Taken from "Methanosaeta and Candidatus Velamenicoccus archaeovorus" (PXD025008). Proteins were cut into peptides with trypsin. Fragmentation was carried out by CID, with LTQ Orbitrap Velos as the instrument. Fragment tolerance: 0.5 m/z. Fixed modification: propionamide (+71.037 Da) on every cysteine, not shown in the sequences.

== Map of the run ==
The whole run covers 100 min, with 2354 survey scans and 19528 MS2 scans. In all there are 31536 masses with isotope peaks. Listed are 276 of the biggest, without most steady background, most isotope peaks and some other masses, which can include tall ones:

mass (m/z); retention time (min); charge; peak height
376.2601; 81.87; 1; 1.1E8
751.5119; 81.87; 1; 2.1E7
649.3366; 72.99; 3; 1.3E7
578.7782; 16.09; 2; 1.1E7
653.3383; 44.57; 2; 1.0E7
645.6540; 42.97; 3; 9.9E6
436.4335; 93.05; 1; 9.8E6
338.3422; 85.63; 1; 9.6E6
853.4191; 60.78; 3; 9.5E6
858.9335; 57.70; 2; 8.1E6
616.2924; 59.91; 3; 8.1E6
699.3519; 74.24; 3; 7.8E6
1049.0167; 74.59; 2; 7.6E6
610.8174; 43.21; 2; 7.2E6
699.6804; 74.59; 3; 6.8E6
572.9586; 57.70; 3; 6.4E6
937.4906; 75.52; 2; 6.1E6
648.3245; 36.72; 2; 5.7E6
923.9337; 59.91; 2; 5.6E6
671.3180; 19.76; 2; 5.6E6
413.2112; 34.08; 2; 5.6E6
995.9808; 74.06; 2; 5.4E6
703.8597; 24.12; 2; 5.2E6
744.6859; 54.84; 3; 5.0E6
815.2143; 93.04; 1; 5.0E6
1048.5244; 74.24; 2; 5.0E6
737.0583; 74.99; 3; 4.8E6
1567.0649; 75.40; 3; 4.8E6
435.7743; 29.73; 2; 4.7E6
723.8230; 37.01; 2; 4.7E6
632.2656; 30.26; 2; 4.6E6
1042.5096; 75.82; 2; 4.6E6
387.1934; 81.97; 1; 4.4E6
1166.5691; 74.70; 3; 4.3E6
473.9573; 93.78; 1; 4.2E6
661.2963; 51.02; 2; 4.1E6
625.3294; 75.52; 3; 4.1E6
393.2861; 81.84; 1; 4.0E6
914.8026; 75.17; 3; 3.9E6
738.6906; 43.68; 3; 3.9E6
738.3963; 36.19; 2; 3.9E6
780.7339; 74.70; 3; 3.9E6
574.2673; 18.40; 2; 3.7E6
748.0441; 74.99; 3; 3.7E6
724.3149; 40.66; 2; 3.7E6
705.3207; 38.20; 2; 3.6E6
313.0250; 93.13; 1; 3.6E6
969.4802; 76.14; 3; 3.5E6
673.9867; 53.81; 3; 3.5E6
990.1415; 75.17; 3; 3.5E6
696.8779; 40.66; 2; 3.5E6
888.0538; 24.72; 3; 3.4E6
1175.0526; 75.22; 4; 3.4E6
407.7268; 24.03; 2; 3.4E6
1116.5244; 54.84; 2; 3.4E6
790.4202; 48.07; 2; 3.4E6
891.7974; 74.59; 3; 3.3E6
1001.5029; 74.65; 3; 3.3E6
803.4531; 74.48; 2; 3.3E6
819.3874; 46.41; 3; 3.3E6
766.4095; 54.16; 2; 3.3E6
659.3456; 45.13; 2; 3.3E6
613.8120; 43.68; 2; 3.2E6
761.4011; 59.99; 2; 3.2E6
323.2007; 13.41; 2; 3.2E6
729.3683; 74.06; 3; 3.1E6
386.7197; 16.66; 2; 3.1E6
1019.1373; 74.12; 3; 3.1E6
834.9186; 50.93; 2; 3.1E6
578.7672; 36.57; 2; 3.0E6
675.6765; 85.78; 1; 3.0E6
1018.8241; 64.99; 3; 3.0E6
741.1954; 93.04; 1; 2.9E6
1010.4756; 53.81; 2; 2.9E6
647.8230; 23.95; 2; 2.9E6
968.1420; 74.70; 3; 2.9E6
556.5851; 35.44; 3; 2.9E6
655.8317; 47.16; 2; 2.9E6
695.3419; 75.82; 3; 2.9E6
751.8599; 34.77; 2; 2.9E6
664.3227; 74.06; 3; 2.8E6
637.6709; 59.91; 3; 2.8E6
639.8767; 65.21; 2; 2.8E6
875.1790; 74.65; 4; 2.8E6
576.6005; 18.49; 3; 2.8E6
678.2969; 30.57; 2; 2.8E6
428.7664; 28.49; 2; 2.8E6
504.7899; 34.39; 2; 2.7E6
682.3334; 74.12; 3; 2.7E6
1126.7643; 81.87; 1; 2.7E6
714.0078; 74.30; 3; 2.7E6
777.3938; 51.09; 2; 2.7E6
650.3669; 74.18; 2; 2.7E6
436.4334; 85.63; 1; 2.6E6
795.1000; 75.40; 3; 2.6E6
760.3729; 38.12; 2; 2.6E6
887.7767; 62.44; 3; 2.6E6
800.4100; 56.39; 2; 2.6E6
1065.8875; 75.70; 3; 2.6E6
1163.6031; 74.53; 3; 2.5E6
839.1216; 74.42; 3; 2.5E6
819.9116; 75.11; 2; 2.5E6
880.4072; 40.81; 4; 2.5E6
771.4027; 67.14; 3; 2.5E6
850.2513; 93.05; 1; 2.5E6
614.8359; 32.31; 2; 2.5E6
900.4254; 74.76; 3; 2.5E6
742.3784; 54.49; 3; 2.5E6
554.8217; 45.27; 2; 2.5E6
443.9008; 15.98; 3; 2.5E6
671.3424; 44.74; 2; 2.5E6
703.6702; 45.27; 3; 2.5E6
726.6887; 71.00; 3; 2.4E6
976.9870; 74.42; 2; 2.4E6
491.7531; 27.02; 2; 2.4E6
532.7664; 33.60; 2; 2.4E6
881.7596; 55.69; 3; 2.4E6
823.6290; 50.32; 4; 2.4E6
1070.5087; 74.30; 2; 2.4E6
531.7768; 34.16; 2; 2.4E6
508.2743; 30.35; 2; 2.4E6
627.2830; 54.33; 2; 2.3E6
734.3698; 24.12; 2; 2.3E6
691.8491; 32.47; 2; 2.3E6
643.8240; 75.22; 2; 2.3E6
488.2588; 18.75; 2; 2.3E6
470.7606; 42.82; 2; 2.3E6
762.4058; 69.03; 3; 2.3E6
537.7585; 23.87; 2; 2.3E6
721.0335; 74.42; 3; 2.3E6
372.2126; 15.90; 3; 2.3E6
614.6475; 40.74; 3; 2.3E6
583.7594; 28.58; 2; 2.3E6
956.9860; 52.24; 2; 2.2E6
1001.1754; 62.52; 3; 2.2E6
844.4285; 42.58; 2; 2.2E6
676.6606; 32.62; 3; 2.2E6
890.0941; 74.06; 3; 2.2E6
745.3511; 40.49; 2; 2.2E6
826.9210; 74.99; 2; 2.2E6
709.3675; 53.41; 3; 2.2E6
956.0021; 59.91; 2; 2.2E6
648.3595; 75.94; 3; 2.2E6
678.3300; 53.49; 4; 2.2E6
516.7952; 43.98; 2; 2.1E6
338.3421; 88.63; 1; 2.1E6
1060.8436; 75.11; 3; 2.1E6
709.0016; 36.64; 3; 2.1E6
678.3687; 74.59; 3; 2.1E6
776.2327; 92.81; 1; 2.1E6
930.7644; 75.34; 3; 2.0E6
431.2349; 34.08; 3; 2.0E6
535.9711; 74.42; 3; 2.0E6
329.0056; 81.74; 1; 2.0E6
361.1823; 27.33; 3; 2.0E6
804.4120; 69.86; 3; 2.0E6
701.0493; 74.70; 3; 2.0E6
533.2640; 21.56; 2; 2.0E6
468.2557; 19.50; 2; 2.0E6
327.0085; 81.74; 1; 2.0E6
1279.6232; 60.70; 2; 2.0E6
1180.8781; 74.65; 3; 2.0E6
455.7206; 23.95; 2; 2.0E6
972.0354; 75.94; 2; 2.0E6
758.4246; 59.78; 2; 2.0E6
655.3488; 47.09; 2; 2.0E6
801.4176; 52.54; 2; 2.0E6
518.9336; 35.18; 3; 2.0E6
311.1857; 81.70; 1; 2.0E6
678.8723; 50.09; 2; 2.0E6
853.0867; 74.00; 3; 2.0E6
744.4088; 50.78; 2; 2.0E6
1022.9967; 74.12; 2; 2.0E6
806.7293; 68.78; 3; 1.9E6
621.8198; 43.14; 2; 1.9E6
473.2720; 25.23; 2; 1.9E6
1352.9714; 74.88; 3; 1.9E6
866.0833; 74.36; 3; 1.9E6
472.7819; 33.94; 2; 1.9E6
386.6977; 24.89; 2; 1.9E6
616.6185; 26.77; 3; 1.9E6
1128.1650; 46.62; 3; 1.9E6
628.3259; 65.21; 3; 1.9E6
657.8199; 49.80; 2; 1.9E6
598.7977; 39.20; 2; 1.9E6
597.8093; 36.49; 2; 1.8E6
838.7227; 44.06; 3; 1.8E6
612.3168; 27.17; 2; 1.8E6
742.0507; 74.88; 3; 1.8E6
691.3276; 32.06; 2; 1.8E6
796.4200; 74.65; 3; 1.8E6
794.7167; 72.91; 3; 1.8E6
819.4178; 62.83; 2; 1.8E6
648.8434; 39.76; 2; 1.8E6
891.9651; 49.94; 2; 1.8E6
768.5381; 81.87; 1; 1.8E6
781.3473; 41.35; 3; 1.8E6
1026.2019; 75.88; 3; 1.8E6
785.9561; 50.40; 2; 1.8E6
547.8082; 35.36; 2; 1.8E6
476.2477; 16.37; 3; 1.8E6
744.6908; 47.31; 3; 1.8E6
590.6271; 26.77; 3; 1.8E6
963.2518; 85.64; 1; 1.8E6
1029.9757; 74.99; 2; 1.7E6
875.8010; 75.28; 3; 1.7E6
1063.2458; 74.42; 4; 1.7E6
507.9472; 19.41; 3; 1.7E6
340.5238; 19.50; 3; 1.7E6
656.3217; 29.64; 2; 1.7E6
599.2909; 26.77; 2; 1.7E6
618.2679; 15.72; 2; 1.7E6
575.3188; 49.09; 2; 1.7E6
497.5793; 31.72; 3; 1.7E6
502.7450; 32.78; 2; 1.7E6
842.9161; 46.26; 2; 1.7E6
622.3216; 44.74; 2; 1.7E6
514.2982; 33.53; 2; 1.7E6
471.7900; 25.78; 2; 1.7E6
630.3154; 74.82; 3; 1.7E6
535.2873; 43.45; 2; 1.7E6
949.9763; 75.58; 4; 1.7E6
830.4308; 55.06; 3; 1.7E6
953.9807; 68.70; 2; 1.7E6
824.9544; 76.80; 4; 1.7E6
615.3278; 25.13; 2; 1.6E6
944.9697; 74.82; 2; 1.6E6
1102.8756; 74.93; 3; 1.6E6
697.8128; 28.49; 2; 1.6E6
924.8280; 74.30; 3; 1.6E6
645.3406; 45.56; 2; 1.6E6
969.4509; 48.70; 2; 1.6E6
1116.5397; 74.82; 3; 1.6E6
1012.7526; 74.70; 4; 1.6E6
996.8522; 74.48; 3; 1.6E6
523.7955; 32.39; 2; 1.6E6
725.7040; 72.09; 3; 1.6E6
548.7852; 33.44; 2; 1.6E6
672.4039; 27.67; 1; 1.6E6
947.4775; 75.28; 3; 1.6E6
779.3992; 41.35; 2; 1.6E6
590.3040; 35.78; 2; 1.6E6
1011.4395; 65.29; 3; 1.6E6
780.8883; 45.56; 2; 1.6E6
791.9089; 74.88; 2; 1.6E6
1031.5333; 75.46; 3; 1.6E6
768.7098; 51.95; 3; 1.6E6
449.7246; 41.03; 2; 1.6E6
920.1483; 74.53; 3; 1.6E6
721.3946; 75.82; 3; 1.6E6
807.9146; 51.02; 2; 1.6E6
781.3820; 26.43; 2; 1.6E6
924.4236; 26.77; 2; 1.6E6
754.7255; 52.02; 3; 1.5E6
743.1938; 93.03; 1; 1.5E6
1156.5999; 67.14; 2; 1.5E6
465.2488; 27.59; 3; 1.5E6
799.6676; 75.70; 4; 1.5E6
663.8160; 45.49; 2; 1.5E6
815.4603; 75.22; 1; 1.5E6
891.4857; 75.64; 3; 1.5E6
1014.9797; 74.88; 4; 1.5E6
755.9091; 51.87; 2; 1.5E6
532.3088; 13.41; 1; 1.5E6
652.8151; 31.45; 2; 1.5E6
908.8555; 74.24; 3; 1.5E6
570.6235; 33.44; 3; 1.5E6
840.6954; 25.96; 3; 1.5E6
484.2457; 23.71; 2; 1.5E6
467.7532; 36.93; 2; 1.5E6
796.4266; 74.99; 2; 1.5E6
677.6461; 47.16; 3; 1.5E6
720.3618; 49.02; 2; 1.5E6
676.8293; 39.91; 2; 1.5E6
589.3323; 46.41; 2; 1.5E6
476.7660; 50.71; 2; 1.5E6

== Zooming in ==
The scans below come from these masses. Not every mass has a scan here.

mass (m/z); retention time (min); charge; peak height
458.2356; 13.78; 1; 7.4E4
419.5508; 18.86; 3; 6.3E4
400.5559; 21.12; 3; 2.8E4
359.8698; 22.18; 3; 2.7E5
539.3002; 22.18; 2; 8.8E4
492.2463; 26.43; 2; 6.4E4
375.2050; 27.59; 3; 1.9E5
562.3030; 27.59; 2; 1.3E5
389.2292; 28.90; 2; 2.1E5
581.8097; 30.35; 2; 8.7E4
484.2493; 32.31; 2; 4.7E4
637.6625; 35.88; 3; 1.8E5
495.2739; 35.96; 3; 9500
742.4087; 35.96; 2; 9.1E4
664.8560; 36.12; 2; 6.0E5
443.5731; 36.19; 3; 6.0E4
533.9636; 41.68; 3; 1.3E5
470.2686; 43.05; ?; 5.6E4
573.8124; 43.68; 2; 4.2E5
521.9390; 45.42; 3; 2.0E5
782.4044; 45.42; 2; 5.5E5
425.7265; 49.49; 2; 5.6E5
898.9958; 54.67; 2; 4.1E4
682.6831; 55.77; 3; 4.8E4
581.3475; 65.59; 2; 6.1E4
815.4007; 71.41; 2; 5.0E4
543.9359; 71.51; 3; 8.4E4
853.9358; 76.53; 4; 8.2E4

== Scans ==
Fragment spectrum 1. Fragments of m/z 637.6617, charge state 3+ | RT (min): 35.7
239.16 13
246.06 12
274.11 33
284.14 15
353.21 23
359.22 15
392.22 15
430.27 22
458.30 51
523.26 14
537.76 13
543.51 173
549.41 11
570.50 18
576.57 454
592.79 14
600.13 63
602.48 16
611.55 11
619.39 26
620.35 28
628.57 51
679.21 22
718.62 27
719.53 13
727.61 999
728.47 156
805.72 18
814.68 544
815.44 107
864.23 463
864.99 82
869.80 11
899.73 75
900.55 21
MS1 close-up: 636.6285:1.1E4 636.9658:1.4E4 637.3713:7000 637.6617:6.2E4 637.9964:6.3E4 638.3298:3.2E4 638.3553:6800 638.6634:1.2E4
Interpretation: IAVCPTASGLSTHQIADR
Posterior probability: 99%
Ion assignments: b4 458.30 | y15+++ 543.51 | y16+++ 576.57 | y17+++ 600.13 | y12-H2O++ 619.39 | y13++ 679.21 | y14-H2O++ 718.62 | b7 or y14++ 727.61 | y15++ or b8 814.68 | y16++ 864.23 | y17++ 899.73

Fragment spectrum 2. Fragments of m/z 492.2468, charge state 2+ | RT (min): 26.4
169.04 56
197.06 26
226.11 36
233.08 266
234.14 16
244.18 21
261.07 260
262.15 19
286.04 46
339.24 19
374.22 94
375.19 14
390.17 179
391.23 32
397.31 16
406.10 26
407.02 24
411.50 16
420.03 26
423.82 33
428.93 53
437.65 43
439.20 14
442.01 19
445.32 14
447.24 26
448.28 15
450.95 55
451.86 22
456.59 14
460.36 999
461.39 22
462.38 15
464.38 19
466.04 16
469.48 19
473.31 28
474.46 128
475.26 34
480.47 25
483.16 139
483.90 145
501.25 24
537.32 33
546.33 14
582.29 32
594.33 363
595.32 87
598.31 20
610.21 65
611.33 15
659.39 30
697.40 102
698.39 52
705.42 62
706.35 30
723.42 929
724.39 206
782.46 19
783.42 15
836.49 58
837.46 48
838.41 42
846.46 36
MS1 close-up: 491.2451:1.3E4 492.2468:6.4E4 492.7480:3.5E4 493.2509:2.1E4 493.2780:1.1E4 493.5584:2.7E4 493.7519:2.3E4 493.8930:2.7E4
Interpretation: M[+15.9949]IEGYLNK
Posterior probability: 99%
Ion assignments: a2 233.08 | y2 or b2 261.07 | y3 374.22 | y3 M+1 375.19 | b3 390.17 | b3 M+1 391.23 | b4 447.24 | precursor-H2O++ 483.16 | y4 537.32 | a5 582.29 | y5 594.33 | y5 M+1 595.32 | b5 610.21 | b5 M+1 611.33 | y6 723.42 | y6 M+1 724.39 | y7 836.49

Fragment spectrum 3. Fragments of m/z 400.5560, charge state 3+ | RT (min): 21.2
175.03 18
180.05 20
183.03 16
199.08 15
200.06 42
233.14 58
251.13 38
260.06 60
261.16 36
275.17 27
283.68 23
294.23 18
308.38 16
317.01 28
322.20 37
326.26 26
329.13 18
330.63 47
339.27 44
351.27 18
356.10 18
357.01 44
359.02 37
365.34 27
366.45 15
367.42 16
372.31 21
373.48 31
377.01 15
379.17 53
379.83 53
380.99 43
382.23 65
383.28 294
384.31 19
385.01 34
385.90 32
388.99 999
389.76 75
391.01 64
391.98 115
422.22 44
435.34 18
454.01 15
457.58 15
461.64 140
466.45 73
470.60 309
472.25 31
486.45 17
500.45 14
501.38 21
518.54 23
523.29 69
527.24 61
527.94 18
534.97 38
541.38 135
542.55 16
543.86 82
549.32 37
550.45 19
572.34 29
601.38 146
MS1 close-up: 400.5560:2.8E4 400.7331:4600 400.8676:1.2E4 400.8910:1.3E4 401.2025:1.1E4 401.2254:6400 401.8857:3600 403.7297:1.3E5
Interpretation: IHAINQTQFK
Posterior probability: 99%
Ion assignments: b2 251.13 | b3 322.20 | y6++ 383.28 | y3 422.22 | y4 523.29 | y9++ 543.86 | b5 549.32

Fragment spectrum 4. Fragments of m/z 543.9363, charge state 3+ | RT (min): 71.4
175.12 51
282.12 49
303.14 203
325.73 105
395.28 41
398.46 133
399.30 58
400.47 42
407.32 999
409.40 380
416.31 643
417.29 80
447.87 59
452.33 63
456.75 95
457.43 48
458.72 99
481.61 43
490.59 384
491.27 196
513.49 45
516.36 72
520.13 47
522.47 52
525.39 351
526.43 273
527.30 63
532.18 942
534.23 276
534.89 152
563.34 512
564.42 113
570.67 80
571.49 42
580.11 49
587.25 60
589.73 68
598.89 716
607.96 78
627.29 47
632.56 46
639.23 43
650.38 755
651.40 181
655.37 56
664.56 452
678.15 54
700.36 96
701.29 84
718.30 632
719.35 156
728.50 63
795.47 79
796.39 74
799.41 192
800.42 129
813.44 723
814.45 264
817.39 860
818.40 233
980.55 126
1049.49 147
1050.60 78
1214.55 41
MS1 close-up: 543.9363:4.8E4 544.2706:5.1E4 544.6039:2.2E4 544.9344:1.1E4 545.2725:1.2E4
Interpretation: QETLDMVYSFIQR
Posterior probability: 99%
Ion assignments: y1 175.12 | y4++ 282.12 | y2 303.14 | y5++ 325.73 | y6-H2O++ 398.46 | y6++ 407.32 | b7++ 409.40 | y3 416.31 | y3 M+1 417.29 | y7-H2O++ 447.87 | y7++ 456.75 | b8++ 490.59 | y8++ 522.47 | b9-H2O++ 525.39 | b9++ 534.23 | y4 563.34 | y4 M+1 564.42 | b5 587.25 | b10-H2O++ 598.89 | b10++ 607.96 | y10-H2O++ 627.29 | y5 650.38 | y5 M+1 651.40 | b11-H2O++ 655.37 | b11++ 664.56 | b6-H2O 700.36 | b6 718.30 | b6 M+1 719.35 | b12++ 728.50 | y6-H2O 795.47 | b7-H2O 799.41 | b7-H2O M+1 800.42 | y6 813.44 | y6 M+1 814.45 | b7 817.39 | b7 M+1 818.40 | b8 980.55 | b9-H2O 1049.49 | b9-H2O M+1 1050.60 | b10 1214.55

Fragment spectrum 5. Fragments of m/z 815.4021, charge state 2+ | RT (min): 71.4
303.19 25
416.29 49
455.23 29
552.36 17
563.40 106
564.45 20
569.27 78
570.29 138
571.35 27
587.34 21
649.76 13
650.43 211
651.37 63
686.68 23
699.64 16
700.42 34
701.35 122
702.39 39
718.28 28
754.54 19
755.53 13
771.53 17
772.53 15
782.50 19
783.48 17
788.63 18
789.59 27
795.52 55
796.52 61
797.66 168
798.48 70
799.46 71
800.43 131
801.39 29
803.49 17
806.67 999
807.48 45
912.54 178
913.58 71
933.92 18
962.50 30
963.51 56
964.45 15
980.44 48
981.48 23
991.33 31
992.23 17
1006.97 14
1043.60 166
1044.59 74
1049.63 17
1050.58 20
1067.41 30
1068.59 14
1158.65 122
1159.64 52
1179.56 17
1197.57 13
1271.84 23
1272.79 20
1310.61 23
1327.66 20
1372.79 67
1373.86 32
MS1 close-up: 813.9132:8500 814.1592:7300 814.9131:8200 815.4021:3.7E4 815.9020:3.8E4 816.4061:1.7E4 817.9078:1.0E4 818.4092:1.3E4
The same neutral mass as scan 4, in a different charge state and at about the same time. Shared peaks include that scan's b5, b6, b8, y2, y3, y4 and y5.
Interpretation: QETLDMVYSFIQR
Posterior probability: 99%
Ion assignments: y2 303.19 | y3 416.29 | b4-NH3 455.23 | y4 563.40 | y4 M+1 564.45 | b5-H2O 569.27 | b5-NH3 570.29 | b5-NH3 M+1 571.35 | b5 587.34 | y5 650.43 | y5 M+1 651.37 | b6-H2O 700.42 | b6-NH3 701.35 | b6-NH3 M+1 702.39 | b6 718.28 | y6-H2O 795.52 | y6-NH3 796.52 | b7-H2O 799.46 | b7-NH3 800.43 | b7-NH3 M+1 801.39 | precursor-H2O++ 806.67 | y7 912.54 | y7 M+1 913.58 | b8-H2O 962.50 | b8-NH3 963.51 | b8-NH3 M+1 964.45 | b8 980.44 | b8 M+1 981.48 | y8 1043.60 | y8 M+1 1044.59 | b9 1067.41 | b9 M+1 1068.59 | y9 1158.65 | y9 M+1 1159.64 | y10 1271.84 | y10 M+1 1272.79 | b11-NH3 1310.61 | b11 1327.66 | y11 1372.79 | y11 M+1 1373.86

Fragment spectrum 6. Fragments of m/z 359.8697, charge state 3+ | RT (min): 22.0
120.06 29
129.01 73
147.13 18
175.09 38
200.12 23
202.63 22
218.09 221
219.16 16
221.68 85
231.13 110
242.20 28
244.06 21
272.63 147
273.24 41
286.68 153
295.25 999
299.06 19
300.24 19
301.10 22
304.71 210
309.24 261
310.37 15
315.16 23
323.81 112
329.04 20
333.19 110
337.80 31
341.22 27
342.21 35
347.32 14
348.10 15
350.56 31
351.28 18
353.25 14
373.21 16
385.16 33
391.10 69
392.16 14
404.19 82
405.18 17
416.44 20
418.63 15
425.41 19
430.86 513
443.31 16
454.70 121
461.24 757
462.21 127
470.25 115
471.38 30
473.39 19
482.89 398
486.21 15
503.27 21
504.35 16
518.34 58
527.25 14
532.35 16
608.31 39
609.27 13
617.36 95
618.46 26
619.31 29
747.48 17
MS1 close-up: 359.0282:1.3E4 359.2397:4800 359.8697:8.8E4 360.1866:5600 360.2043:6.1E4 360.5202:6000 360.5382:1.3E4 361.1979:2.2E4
Interpretation: IKEVFGADAK
Posterior probability: 99%
Ion assignments: imm. F 120.06 | y2-H2O 200.12 | y4++ 202.63 | y2 218.09 | y5++ 231.13 | b2 242.20 | y6++ 304.71 | b5++ 309.24 | y3-H2O 315.16 | y3 333.19 | b6++ 337.80 | y4 404.19 | y4 M+1 405.18 | b8++ 430.86 | y5 461.24 | y5 M+1 462.21 | b4 470.25 | b4 M+1 471.38 | y9++ 482.89 | y6 608.31 | y6 M+1 609.27 | b5 617.36 | b5 M+1 618.46

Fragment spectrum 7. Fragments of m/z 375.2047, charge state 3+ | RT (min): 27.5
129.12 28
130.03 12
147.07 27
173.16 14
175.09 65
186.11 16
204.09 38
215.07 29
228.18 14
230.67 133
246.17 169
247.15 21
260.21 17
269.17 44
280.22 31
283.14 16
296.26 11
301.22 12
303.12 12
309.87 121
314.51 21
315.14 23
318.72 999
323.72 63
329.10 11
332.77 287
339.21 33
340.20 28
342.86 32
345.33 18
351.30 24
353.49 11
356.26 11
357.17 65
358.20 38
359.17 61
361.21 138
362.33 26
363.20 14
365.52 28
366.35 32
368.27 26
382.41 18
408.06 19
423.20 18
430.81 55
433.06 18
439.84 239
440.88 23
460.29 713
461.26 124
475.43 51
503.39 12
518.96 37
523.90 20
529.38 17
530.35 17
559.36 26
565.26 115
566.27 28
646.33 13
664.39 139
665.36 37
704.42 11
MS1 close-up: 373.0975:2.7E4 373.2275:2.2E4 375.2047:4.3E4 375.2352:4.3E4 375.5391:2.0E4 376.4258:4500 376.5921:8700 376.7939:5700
Interpretation: SSKDFVVDVK
Posterior probability: 99%
Ion assignments: y1-H2O 129.12 | b2 175.09 | y4++ 230.67 | y2 246.17 | y5++ 280.22 | b6++ 332.77 | y3 361.21 | y3 M+1 362.33 | b8++ 439.84 | y4 460.29 | y4 M+1 461.26 | y8++ 475.43 | y9++ 518.96 | y5 559.36 | b5 565.26 | b5 M+1 566.27 | b6 664.39 | b6 M+1 665.36

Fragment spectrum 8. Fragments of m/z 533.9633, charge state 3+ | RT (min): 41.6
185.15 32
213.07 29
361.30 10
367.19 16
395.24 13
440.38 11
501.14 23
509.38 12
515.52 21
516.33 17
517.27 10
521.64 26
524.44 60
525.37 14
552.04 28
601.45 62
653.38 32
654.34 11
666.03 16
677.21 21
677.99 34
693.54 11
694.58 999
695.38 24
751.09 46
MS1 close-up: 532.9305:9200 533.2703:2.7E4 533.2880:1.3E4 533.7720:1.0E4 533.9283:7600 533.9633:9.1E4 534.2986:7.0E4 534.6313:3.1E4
Interpretation: VIGEVTPEKIEMVR
Posterior probability: 90%
Ion assignments: a2 185.15 | b2 213.07 | y9++ 552.04 | y10++ 601.45 | y12++ 694.58 | y13++ 751.09

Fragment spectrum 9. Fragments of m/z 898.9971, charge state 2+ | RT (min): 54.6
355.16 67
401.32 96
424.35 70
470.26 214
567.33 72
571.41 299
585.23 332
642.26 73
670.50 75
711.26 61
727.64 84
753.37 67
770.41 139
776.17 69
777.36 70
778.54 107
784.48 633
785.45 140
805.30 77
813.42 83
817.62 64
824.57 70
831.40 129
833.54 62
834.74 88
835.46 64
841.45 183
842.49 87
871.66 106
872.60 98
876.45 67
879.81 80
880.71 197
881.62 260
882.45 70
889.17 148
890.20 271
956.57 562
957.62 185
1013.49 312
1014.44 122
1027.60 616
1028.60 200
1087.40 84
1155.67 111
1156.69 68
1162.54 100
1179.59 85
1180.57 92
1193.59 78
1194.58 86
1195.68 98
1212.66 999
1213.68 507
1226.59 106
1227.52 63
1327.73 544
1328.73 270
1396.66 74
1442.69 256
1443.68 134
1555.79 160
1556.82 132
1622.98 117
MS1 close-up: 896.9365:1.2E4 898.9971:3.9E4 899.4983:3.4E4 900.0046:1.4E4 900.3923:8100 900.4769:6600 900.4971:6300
Interpretation: KLLDDGQAGDNVGLLLR
Posterior probability: 99%
Ion assignments: b3 355.16 | y3 401.32 | b4 470.26 | b5-H2O 567.33 | y5 571.41 | b5 585.23 | b6 642.26 | y6 670.50 | b7-NH3 753.37 | b7 770.41 | y15++ 778.54 | y7 784.48 | y7 M+1 785.45 | a8 813.42 | b8 841.45 | b8 M+1 842.49 | precursor-H2O++ 890.20 | y9 956.57 | y9 M+1 957.62 | b10 1013.49 | b10 M+1 1014.44 | y10 1027.60 | y10 M+1 1028.60 | y11 1155.67 | y11 M+1 1156.69 | y12-H2O 1194.58 | y12-NH3 1195.68 | y12 1212.66 | y12 M+1 1213.68 | b12 1226.59 | b12 M+1 1227.52 | y13 1327.73 | y13 M+1 1328.73 | b14 1396.66 | y14 1442.69 | y14 M+1 1443.68 | y15 1555.79 | y15 M+1 1556.82 | b16 1622.98

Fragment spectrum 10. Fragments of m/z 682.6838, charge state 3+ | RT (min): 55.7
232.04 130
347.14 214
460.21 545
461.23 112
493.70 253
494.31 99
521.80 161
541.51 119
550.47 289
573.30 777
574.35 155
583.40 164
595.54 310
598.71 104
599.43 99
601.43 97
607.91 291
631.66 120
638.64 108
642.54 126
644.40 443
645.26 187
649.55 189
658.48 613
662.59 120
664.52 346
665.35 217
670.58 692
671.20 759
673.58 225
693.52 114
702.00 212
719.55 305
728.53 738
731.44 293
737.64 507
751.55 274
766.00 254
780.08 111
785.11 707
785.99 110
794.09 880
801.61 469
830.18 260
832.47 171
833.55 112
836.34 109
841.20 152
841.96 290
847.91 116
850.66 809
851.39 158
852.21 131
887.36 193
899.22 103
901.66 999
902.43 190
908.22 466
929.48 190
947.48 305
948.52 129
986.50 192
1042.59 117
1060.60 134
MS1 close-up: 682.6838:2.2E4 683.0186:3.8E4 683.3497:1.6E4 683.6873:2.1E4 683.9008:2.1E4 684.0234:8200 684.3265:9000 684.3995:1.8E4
Interpretation: QDEKADTVVLDTSAIIDGR
Posterior probability: 99%
Ion assignments: y2 232.04 | y3 347.14 | y4 460.21 | y4 M+1 461.23 | b9++ 493.70 | b10++ 550.47 | y5 573.30 | y5 M+1 574.35 | b11++ 607.91 | y6 644.40 | y6 M+1 645.26 | b12++ 658.48 | b13++ 702.00 | b14-H2O++ 728.53 | y7 731.44 | b14++ 737.64 | b15-H2O++ 785.11 | b15++ 794.09 | y8 832.47 | y8 M+1 833.55 | b16++ 850.66 | b8 887.36 | b17++ 908.22 | y9-H2O 929.48 | y9 947.48 | y9 M+1 948.52 | b9 986.50 | y10-H2O 1042.59 | y10 1060.60

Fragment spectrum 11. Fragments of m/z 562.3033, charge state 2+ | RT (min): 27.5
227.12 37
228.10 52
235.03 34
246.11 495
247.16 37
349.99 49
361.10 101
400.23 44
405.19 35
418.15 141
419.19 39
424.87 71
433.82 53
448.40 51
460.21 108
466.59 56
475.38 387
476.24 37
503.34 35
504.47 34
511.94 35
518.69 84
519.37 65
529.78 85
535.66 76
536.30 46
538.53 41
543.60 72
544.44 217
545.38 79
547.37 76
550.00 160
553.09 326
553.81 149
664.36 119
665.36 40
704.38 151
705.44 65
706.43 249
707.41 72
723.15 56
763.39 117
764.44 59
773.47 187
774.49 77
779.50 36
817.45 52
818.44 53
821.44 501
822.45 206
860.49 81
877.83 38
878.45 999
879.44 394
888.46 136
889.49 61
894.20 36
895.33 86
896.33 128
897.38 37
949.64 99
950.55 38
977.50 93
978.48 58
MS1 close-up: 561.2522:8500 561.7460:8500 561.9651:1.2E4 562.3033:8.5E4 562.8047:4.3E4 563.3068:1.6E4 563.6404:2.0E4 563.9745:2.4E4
Same neutral mass as scan 7, in a different charge state and at about the same time. Shared peaks include that scan's b6, y2, y3, y4, y8++ and y9++.
Interpretation: SSKDFVVDVK
Posterior probability: 99%
Ion assignments: y2-H2O 228.10 | y2 246.11 | y3 361.10 | b4-H2O 400.23 | b4 418.15 | b4 M+1 419.19 | y4 460.21 | y8++ 475.38 | y9++ 518.69 | precursor-H2O++ 553.09 | b6 664.36 | b6 M+1 665.36 | y6 706.43 | y6 M+1 707.41 | b7 763.39 | b7 M+1 764.44 | y7 821.44 | y7 M+1 822.45 | b8-H2O 860.49 | b8 878.45 | b8 M+1 879.44 | y8 949.64 | y8 M+1 950.55 | b9 977.50 | b9 M+1 978.48

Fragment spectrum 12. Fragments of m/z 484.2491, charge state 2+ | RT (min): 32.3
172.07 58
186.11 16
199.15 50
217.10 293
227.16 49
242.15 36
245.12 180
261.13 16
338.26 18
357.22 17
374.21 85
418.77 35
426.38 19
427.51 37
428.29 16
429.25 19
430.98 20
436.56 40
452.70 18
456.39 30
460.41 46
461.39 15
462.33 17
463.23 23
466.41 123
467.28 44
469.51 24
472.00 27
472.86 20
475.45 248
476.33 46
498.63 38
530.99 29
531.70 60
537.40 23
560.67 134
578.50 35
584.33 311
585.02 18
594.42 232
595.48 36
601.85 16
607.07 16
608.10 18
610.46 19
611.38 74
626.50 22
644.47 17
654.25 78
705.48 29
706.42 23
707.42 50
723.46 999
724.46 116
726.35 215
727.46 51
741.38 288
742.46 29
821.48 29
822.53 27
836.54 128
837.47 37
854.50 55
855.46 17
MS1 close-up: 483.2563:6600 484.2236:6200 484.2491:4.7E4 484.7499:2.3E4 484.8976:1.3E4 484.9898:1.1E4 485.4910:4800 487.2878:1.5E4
Against scan 2, the neutral mass is about 16.00 Da lighter. Shared peaks include that scan's y4, y5, y6 and y7.
Interpretation: MIEGYLNK
Posterior probability: 99%
Ion assignments: a2 217.10 | b2-H2O 227.16 | b2 245.12 | b3 or y3 374.21 | y7++ 418.77 | precursor-H2O++ 475.45 | y4 537.40 | y5 594.42 | y5 M+1 595.48 | y6-H2O 705.48 | b6 707.42 | y6 723.46 | y6 M+1 724.46 | b7 821.48 | y7 836.54 | y7 M+1 837.47

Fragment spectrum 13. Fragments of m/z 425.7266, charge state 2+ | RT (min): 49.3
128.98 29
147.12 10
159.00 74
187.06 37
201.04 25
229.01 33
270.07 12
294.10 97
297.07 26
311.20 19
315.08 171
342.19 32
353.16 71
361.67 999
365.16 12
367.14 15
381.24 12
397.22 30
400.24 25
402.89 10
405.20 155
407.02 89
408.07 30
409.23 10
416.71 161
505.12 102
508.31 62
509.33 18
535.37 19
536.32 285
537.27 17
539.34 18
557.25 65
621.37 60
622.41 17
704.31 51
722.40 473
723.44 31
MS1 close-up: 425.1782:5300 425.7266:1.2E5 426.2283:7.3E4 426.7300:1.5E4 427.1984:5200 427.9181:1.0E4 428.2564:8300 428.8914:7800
Interpretation: GAWLEFK
Posterior probability: 80%
Ion assignments: y1 147.12 | imm. W 159.00 | y2 294.10 | b3-H2O 297.07 | b3 315.08 | y5++ 361.67 | y6++ 397.22 | a4 400.24 | y3-H2O 405.20 | precursor-H2O++ 416.71 | y4 536.32 | y4 M+1 537.27 | b5 557.25 | y5 722.40 | y5 M+1 723.44

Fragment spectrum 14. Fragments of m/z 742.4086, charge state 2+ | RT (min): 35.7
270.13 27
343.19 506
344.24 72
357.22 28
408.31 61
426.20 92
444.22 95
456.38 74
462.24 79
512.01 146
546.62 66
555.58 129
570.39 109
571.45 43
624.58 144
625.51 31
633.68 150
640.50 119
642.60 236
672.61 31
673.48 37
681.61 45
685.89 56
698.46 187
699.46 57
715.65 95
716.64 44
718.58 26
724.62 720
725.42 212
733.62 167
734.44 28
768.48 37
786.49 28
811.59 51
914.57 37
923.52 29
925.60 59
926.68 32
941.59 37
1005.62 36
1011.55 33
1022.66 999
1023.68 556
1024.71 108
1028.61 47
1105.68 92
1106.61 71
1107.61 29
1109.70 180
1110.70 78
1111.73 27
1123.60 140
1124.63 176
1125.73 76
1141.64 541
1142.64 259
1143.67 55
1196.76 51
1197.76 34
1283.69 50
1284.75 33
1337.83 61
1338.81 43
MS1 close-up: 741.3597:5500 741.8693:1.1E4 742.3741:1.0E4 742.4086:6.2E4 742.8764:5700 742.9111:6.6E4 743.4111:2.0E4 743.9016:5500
Interpretation: LSSSSPNLQNIPVK
Posterior probability: 99%
Ion assignments: b3-H2O 270.13 | y3 343.19 | b4-H2O 357.22 | b5-H2O 444.22 | y4 456.38 | b5 462.24 | y9++ 512.01 | y10++ 555.58 | y5 570.39 | y5 M+1 571.45 | y12++ 642.60 | b7 673.48 | y13++ 685.89 | y6 698.46 | y6 M+1 699.46 | precursor-H2O++ 733.62 | b8-H2O 768.48 | b8 786.49 | y7 811.59 | b9 914.57 | y8 925.60 | y8 M+1 926.68 | y9-NH3 1005.62 | b10-NH3 1011.55 | y9 1022.66 | y9 M+1 1023.68 | b10 1028.61 | y10 1109.70 | y10 M+1 1110.70 | b11-H2O 1123.60 | b11-NH3 1124.63 | b11-NH3 M+1 1125.73 | b11 1141.64 | b11 M+1 1142.64 | y11 1196.76 | y11 M+1 1197.76 | y12 1283.69 | y12 M+1 1284.75 | b13 1337.83 | b13 M+1 1338.81

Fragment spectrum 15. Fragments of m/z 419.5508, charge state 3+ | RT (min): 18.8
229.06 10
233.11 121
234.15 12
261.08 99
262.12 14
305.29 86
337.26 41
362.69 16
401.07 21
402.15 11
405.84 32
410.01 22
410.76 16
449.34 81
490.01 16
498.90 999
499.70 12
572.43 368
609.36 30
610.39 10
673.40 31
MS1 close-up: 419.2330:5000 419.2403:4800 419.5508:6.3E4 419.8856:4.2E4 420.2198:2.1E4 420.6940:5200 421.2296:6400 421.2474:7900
Interpretation: IFVSHPADTNR
Posterior probability: 99%
Ion assignments: a2 233.11 | b2 261.08 | y6++ 337.26 | y7++ 405.84 | y8++ 449.34 | y9++ 498.90 | y10++ 572.43 | y6 673.40

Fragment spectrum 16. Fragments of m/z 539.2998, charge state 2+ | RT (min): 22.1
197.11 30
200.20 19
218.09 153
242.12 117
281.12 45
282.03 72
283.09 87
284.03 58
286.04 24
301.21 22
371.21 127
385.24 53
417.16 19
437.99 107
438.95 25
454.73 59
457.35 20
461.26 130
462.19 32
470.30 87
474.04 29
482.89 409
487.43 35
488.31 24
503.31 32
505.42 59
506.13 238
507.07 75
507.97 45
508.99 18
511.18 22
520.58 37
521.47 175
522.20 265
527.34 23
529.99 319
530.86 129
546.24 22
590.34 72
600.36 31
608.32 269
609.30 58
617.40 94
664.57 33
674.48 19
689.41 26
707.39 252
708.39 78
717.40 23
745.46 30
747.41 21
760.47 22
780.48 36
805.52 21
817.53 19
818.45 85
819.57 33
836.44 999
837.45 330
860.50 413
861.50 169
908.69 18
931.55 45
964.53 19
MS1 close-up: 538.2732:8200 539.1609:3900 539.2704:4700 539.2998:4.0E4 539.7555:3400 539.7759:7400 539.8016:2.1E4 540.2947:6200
Same neutral mass as scan 6, at another charge and at about the same time. The peaks in common include scan 6's b2, b4, b5, y2, y5, y6 and y9++.
Interpretation: IKEVFGADAK
Posterior probability: 99%
Ion assignments: y2-H2O 200.20 | y2 218.09 | b2 242.12 | b3 371.21 | y5 461.26 | y5 M+1 462.19 | b4 470.30 | y9++ 482.89 | precursor-H2O++ 529.99 | y6-H2O 590.34 | b5-NH3 600.36 | y6 608.32 | y6 M+1 609.30 | b5 617.40 | b6 674.48 | y7-H2O 689.41 | y7 707.39 | y7 M+1 708.39 | a7 717.40 | b7 745.46 | y8-H2O 818.45 | y8-H2O M+1 819.57 | y8 836.44 | y8 M+1 837.45 | b8 860.50 | b8 M+1 861.50 | b9 931.55 | y9 964.53

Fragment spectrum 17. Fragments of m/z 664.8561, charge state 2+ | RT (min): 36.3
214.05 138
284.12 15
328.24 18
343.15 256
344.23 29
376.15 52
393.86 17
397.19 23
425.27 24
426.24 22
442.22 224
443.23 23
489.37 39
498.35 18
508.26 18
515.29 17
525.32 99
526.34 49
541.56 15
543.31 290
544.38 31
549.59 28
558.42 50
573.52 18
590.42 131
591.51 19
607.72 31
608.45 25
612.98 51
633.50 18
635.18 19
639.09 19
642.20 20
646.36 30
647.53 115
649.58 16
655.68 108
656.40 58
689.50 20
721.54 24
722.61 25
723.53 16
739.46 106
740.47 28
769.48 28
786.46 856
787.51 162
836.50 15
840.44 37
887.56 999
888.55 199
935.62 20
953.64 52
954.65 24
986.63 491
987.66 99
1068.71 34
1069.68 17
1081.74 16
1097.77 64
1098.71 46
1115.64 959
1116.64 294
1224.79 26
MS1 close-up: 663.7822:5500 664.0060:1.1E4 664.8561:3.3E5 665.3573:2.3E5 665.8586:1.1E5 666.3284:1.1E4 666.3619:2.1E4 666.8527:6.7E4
Interpretation: NVEVTPVTLDNK
Posterior probability: 99%
Ion assignments: b2 214.05 | b3 343.15 | y3 376.15 | b4-NH3 425.27 | b4 442.22 | b4 M+1 443.23 | y4 489.37 | b5-H2O 525.32 | b5 543.31 | b5 M+1 544.38 | y10++ 558.42 | y5 590.42 | y5 M+1 591.51 | precursor-H2O++ 655.68 | b7-H2O 721.54 | b7 739.46 | b7 M+1 740.47 | y7-NH3 769.48 | y7 786.46 | y7 M+1 787.51 | b8 840.44 | y8 887.56 | y8 M+1 888.55 | b9-H2O 935.62 | b9 953.64 | b9 M+1 954.65 | y9 986.63 | y9 M+1 987.66 | b10 1068.71 | b10 M+1 1069.68 | y10-H2O 1097.77 | y10-H2O M+1 1098.71 | y10 1115.64 | y10 M+1 1116.64

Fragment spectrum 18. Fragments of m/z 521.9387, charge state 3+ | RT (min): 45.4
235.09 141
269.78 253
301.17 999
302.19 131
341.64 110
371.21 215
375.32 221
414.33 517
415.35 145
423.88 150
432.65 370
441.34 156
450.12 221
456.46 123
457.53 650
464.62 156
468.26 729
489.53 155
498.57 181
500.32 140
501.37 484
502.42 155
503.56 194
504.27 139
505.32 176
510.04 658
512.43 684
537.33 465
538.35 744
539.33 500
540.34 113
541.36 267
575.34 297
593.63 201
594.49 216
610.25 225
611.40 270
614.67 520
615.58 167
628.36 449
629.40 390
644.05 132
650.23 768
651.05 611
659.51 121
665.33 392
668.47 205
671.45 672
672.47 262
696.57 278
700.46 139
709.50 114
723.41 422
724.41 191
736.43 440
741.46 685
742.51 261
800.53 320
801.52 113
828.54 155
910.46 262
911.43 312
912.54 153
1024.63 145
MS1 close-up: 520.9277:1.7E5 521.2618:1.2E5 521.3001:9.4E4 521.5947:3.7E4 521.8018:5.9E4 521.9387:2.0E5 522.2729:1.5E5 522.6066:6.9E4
Interpretation: LDSVLTAQAQGDAFK
Posterior probability: 99%
Ion assignments: y8++ 432.65 | b9-H2O++ 441.34 | y9++ 468.26 | b10-H2O++ 505.32 | y5 537.33 | y11++ 575.34 | b6-H2O 611.40 | y6 665.33 | y13++ 668.47 | b7 700.46 | b14++ 709.50 | y7 736.43 | b8 828.54

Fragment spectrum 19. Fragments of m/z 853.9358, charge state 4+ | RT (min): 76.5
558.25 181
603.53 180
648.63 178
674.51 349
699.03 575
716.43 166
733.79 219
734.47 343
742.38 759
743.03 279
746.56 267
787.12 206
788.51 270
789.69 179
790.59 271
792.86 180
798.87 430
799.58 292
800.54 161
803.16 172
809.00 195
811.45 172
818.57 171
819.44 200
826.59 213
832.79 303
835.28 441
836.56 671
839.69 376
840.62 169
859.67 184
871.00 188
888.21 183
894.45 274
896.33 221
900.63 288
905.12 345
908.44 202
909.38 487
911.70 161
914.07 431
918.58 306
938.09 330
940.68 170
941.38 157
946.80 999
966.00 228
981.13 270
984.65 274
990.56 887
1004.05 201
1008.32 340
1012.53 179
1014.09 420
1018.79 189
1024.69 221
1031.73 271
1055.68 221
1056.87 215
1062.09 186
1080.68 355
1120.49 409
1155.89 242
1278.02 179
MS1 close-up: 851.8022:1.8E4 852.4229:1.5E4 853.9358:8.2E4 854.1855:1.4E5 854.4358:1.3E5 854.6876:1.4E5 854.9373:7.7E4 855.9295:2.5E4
Interpretation: DLDTMSAALNAAEMGILVLSTVHTVNAAQTAQR
Posterior probability: 99%
Ion assignments: b5-H2O 558.25 | y5 603.53 | y12++ 648.63 | y6 674.51 | y13++ 699.03 | b7-H2O 716.43 | b7 734.47 | b16++ 803.16 | y24+++ 832.79 | y8 or b17++ 859.67 | y17++ 905.12 | b18++ 909.38 | b9 918.58 | y28+++ 946.80 | y20++ 1055.68 | y21++ 1120.49 | y22++ 1155.89 | b25++ 1278.02

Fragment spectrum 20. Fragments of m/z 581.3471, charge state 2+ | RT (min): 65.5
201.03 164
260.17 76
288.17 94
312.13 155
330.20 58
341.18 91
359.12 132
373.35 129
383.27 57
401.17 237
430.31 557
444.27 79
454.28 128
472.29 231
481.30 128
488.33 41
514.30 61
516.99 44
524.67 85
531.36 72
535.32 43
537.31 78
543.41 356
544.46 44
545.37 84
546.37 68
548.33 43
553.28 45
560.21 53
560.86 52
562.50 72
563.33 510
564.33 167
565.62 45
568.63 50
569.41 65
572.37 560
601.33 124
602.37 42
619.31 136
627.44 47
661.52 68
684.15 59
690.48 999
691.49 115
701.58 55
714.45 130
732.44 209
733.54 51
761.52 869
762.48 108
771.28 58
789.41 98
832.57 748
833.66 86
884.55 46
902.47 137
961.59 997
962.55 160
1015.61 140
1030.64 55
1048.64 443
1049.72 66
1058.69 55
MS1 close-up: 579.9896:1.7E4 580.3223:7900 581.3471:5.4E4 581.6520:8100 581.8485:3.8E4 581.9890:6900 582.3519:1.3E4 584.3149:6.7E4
Interpretation: ISEAAFLGLLK
Posterior probability: 99%
Ion assignments: b2 201.03 | y2 260.17 | b3-H2O 312.13 | b3 330.20 | y3 373.35 | b4-H2O 383.27 | b4 401.17 | y4 430.31 | a5 444.27 | b5-H2O 454.28 | b5 472.29 | y9++ 481.30 | y5 543.41 | y5 M+1 544.46 | precursor-H2O++ 572.37 | b6-H2O 601.33 | b6-H2O M+1 602.37 | b6 619.31 | y6 690.48 | y6 M+1 691.49 | b7-H2O 714.45 | b7 732.44 | b7 M+1 733.54 | y7 761.52 | y7 M+1 762.48 | b8 789.41 | y8 832.57 | y8 M+1 833.66 | b9-H2O 884.55 | b9 902.47 | y9 961.59 | y9 M+1 962.55 | b10 1015.61 | y10-H2O 1030.64 | y10 1048.64 | y10 M+1 1049.72

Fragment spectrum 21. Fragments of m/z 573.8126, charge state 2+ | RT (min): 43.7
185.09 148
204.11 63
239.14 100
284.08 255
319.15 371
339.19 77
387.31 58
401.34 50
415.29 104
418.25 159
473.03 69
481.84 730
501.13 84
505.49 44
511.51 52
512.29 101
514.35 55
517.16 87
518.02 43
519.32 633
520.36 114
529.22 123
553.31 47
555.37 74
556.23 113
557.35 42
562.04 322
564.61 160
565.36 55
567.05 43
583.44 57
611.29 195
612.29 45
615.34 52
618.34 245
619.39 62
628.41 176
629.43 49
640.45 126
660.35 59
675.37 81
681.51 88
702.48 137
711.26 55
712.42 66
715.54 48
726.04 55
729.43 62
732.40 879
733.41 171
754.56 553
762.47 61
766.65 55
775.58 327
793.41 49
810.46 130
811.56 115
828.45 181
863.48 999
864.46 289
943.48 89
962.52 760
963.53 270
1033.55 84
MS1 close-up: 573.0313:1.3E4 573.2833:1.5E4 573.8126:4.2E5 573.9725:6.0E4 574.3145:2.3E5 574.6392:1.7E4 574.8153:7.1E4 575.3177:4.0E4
Interpretation: LAVMNVTVN[+0.9840]GK
Posterior probability: 99%
Ion assignments: b2 185.09 | y2 204.11 | b3 284.08 | y3 319.15 | a4 387.31 | b4 415.29 | y4 418.25 | y9++ 481.84 | b5-NH3 512.29 | y5 519.32 | y5 M+1 520.36 | b5 529.22 | precursor-H2O++ 564.61 | b6-NH3 611.29 | b6-NH3 M+1 612.29 | y6 618.34 | y6 M+1 619.39 | b6 628.41 | b6 M+1 629.43 | b7-NH3 712.42 | b7 729.43 | y7 732.40 | y7 M+1 733.41 | b8-H2O 810.46 | b8 828.45 | y8 863.48 | y8 M+1 864.46 | b9 943.48 | y9 962.52 | y9 M+1 963.53 | y10 1033.55

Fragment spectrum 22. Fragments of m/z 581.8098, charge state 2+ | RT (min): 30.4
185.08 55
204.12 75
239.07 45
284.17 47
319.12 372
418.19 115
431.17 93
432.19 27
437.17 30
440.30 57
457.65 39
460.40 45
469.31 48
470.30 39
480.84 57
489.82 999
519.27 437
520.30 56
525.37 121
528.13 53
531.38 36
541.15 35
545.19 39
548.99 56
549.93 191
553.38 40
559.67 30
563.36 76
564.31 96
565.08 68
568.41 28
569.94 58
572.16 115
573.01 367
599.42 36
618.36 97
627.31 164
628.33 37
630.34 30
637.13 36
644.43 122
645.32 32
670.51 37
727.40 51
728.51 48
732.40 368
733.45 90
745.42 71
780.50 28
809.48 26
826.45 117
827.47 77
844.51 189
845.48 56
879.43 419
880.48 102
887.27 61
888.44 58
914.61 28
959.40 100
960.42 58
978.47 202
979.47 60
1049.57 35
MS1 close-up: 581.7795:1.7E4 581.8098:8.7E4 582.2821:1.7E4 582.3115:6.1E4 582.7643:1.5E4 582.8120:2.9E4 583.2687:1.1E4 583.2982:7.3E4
Against scan 21, the neutral mass is about 15.99 Da heavier. Shared peaks include scan 21's b2, b3, y2, y3, y4, y5, y6 and y7. Shifted by that mass: that scan's b4 to 431.17, b5 to 545.19, b6 to 644.43, b7 to 745.42, b8 to 844.51.
Interpretation: LAVM[+15.9949]NVTVN[+0.9840]GK
Posterior probability: 99%
Ion assignments: b2 185.08 | y2 204.12 | b3 284.17 | y3 319.12 | y4 418.19 | b4 431.17 | b4 M+1 432.19 | y8++ 440.30 | y9++ 489.82 | y5 519.27 | y5 M+1 520.30 | y10++ 525.37 | b5 545.19 | precursor-H2O++ 573.01 | y6 618.36 | b6-NH3 627.31 | b6-NH3 M+1 628.33 | b6 644.43 | b6 M+1 645.32 | b7-H2O 727.40 | y7 732.40 | y7 M+1 733.45 | b7 745.42 | b8-H2O 826.45 | b8 844.51 | b8 M+1 845.48 | y8 879.43 | y8 M+1 880.48 | b9 959.40 | y9 978.47 | y9 M+1 979.47 | y10 1049.57

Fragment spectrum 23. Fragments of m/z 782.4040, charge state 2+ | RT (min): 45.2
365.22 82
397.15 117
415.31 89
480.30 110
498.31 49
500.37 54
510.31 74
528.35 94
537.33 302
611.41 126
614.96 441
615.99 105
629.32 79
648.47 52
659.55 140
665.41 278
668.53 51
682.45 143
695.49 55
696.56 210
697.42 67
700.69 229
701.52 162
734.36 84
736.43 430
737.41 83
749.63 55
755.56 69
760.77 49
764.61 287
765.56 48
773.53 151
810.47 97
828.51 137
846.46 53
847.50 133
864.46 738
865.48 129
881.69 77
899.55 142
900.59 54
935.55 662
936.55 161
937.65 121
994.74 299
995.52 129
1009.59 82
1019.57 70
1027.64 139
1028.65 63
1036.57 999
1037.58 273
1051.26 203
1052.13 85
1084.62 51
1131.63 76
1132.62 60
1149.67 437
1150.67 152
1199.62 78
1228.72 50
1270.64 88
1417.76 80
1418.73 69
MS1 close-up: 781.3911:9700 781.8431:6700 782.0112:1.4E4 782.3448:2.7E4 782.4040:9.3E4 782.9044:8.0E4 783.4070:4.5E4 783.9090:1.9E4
The same neutral mass as scan 18, at another charge and at about the same time. Shared peaks include that scan's b8, y5, y6, y7 and y13++.
Interpretation: LDSVLTAQAQGDAFK
Posterior probability: 99%
Ion assignments: y3 365.22 | b4 415.31 | y4 480.30 | a5 500.37 | b5-H2O 510.31 | b5 528.35 | y5 537.33 | b6-H2O 611.41 | b6 629.32 | y6-NH3 648.47 | y13-H2O++ 659.55 | y6 665.41 | y13++ 668.53 | b7-H2O 682.45 | y7 736.43 | y7 M+1 737.41 | precursor-H2O++ 773.53 | b8-H2O 810.47 | b8 828.51 | y8-H2O 846.46 | y8-NH3 847.50 | y8 864.46 | y8 M+1 865.48 | b9-H2O 881.69 | b9 899.55 | b9 M+1 900.59 | y9 935.55 | y9 M+1 936.55 | b10-H2O 1009.59 | y10-NH3 1019.57 | b10 1027.64 | b10 M+1 1028.65 | y10 1036.57 | y10 M+1 1037.58 | b11 1084.62 | y11-H2O 1131.63 | y11 1149.67 | y11 M+1 1150.67 | b12 1199.62 | b13 1270.64 | b14 1417.76 | b14 M+1 1418.73

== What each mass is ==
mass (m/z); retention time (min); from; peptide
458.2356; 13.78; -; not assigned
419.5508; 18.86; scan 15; IFVSHPADTNR
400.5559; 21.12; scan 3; IHAINQTQFK
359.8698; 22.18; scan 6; IKEVFGADAK
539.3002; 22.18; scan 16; IKEVFGADAK
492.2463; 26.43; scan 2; M[+15.9949]IEGYLNK
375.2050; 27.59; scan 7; SSKDFVVDVK
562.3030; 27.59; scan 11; SSKDFVVDVK
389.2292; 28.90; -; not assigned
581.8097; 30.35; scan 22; LAVM[+15.9949]NVTVN[+0.9840]GK
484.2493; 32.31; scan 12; MIEGYLNK
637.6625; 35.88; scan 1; IAVCPTASGLSTHQIADR
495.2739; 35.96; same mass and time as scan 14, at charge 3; LSSSSPNLQNIPVK
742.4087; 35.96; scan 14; LSSSSPNLQNIPVK
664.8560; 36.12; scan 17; NVEVTPVTLDNK
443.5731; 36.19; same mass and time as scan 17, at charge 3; NVEVTPVTLDNK
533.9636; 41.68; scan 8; VIGEVTPEKIEMVR
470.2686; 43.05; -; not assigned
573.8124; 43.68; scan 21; LAVMNVTVN[+0.9840]GK
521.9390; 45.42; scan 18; LDSVLTAQAQGDAFK
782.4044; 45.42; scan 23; LDSVLTAQAQGDAFK
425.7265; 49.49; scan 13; GAWLEFK (uncertain)
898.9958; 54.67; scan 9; KLLDDGQAGDNVGLLLR
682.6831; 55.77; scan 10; QDEKADTVVLDTSAIIDGR
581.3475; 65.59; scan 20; ISEAAFLGLLK
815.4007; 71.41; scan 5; QETLDMVYSFIQR
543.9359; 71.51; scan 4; QETLDMVYSFIQR
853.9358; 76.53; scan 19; DLDTMSAALNAAEMGILVLSTVHTVNAAQTAQR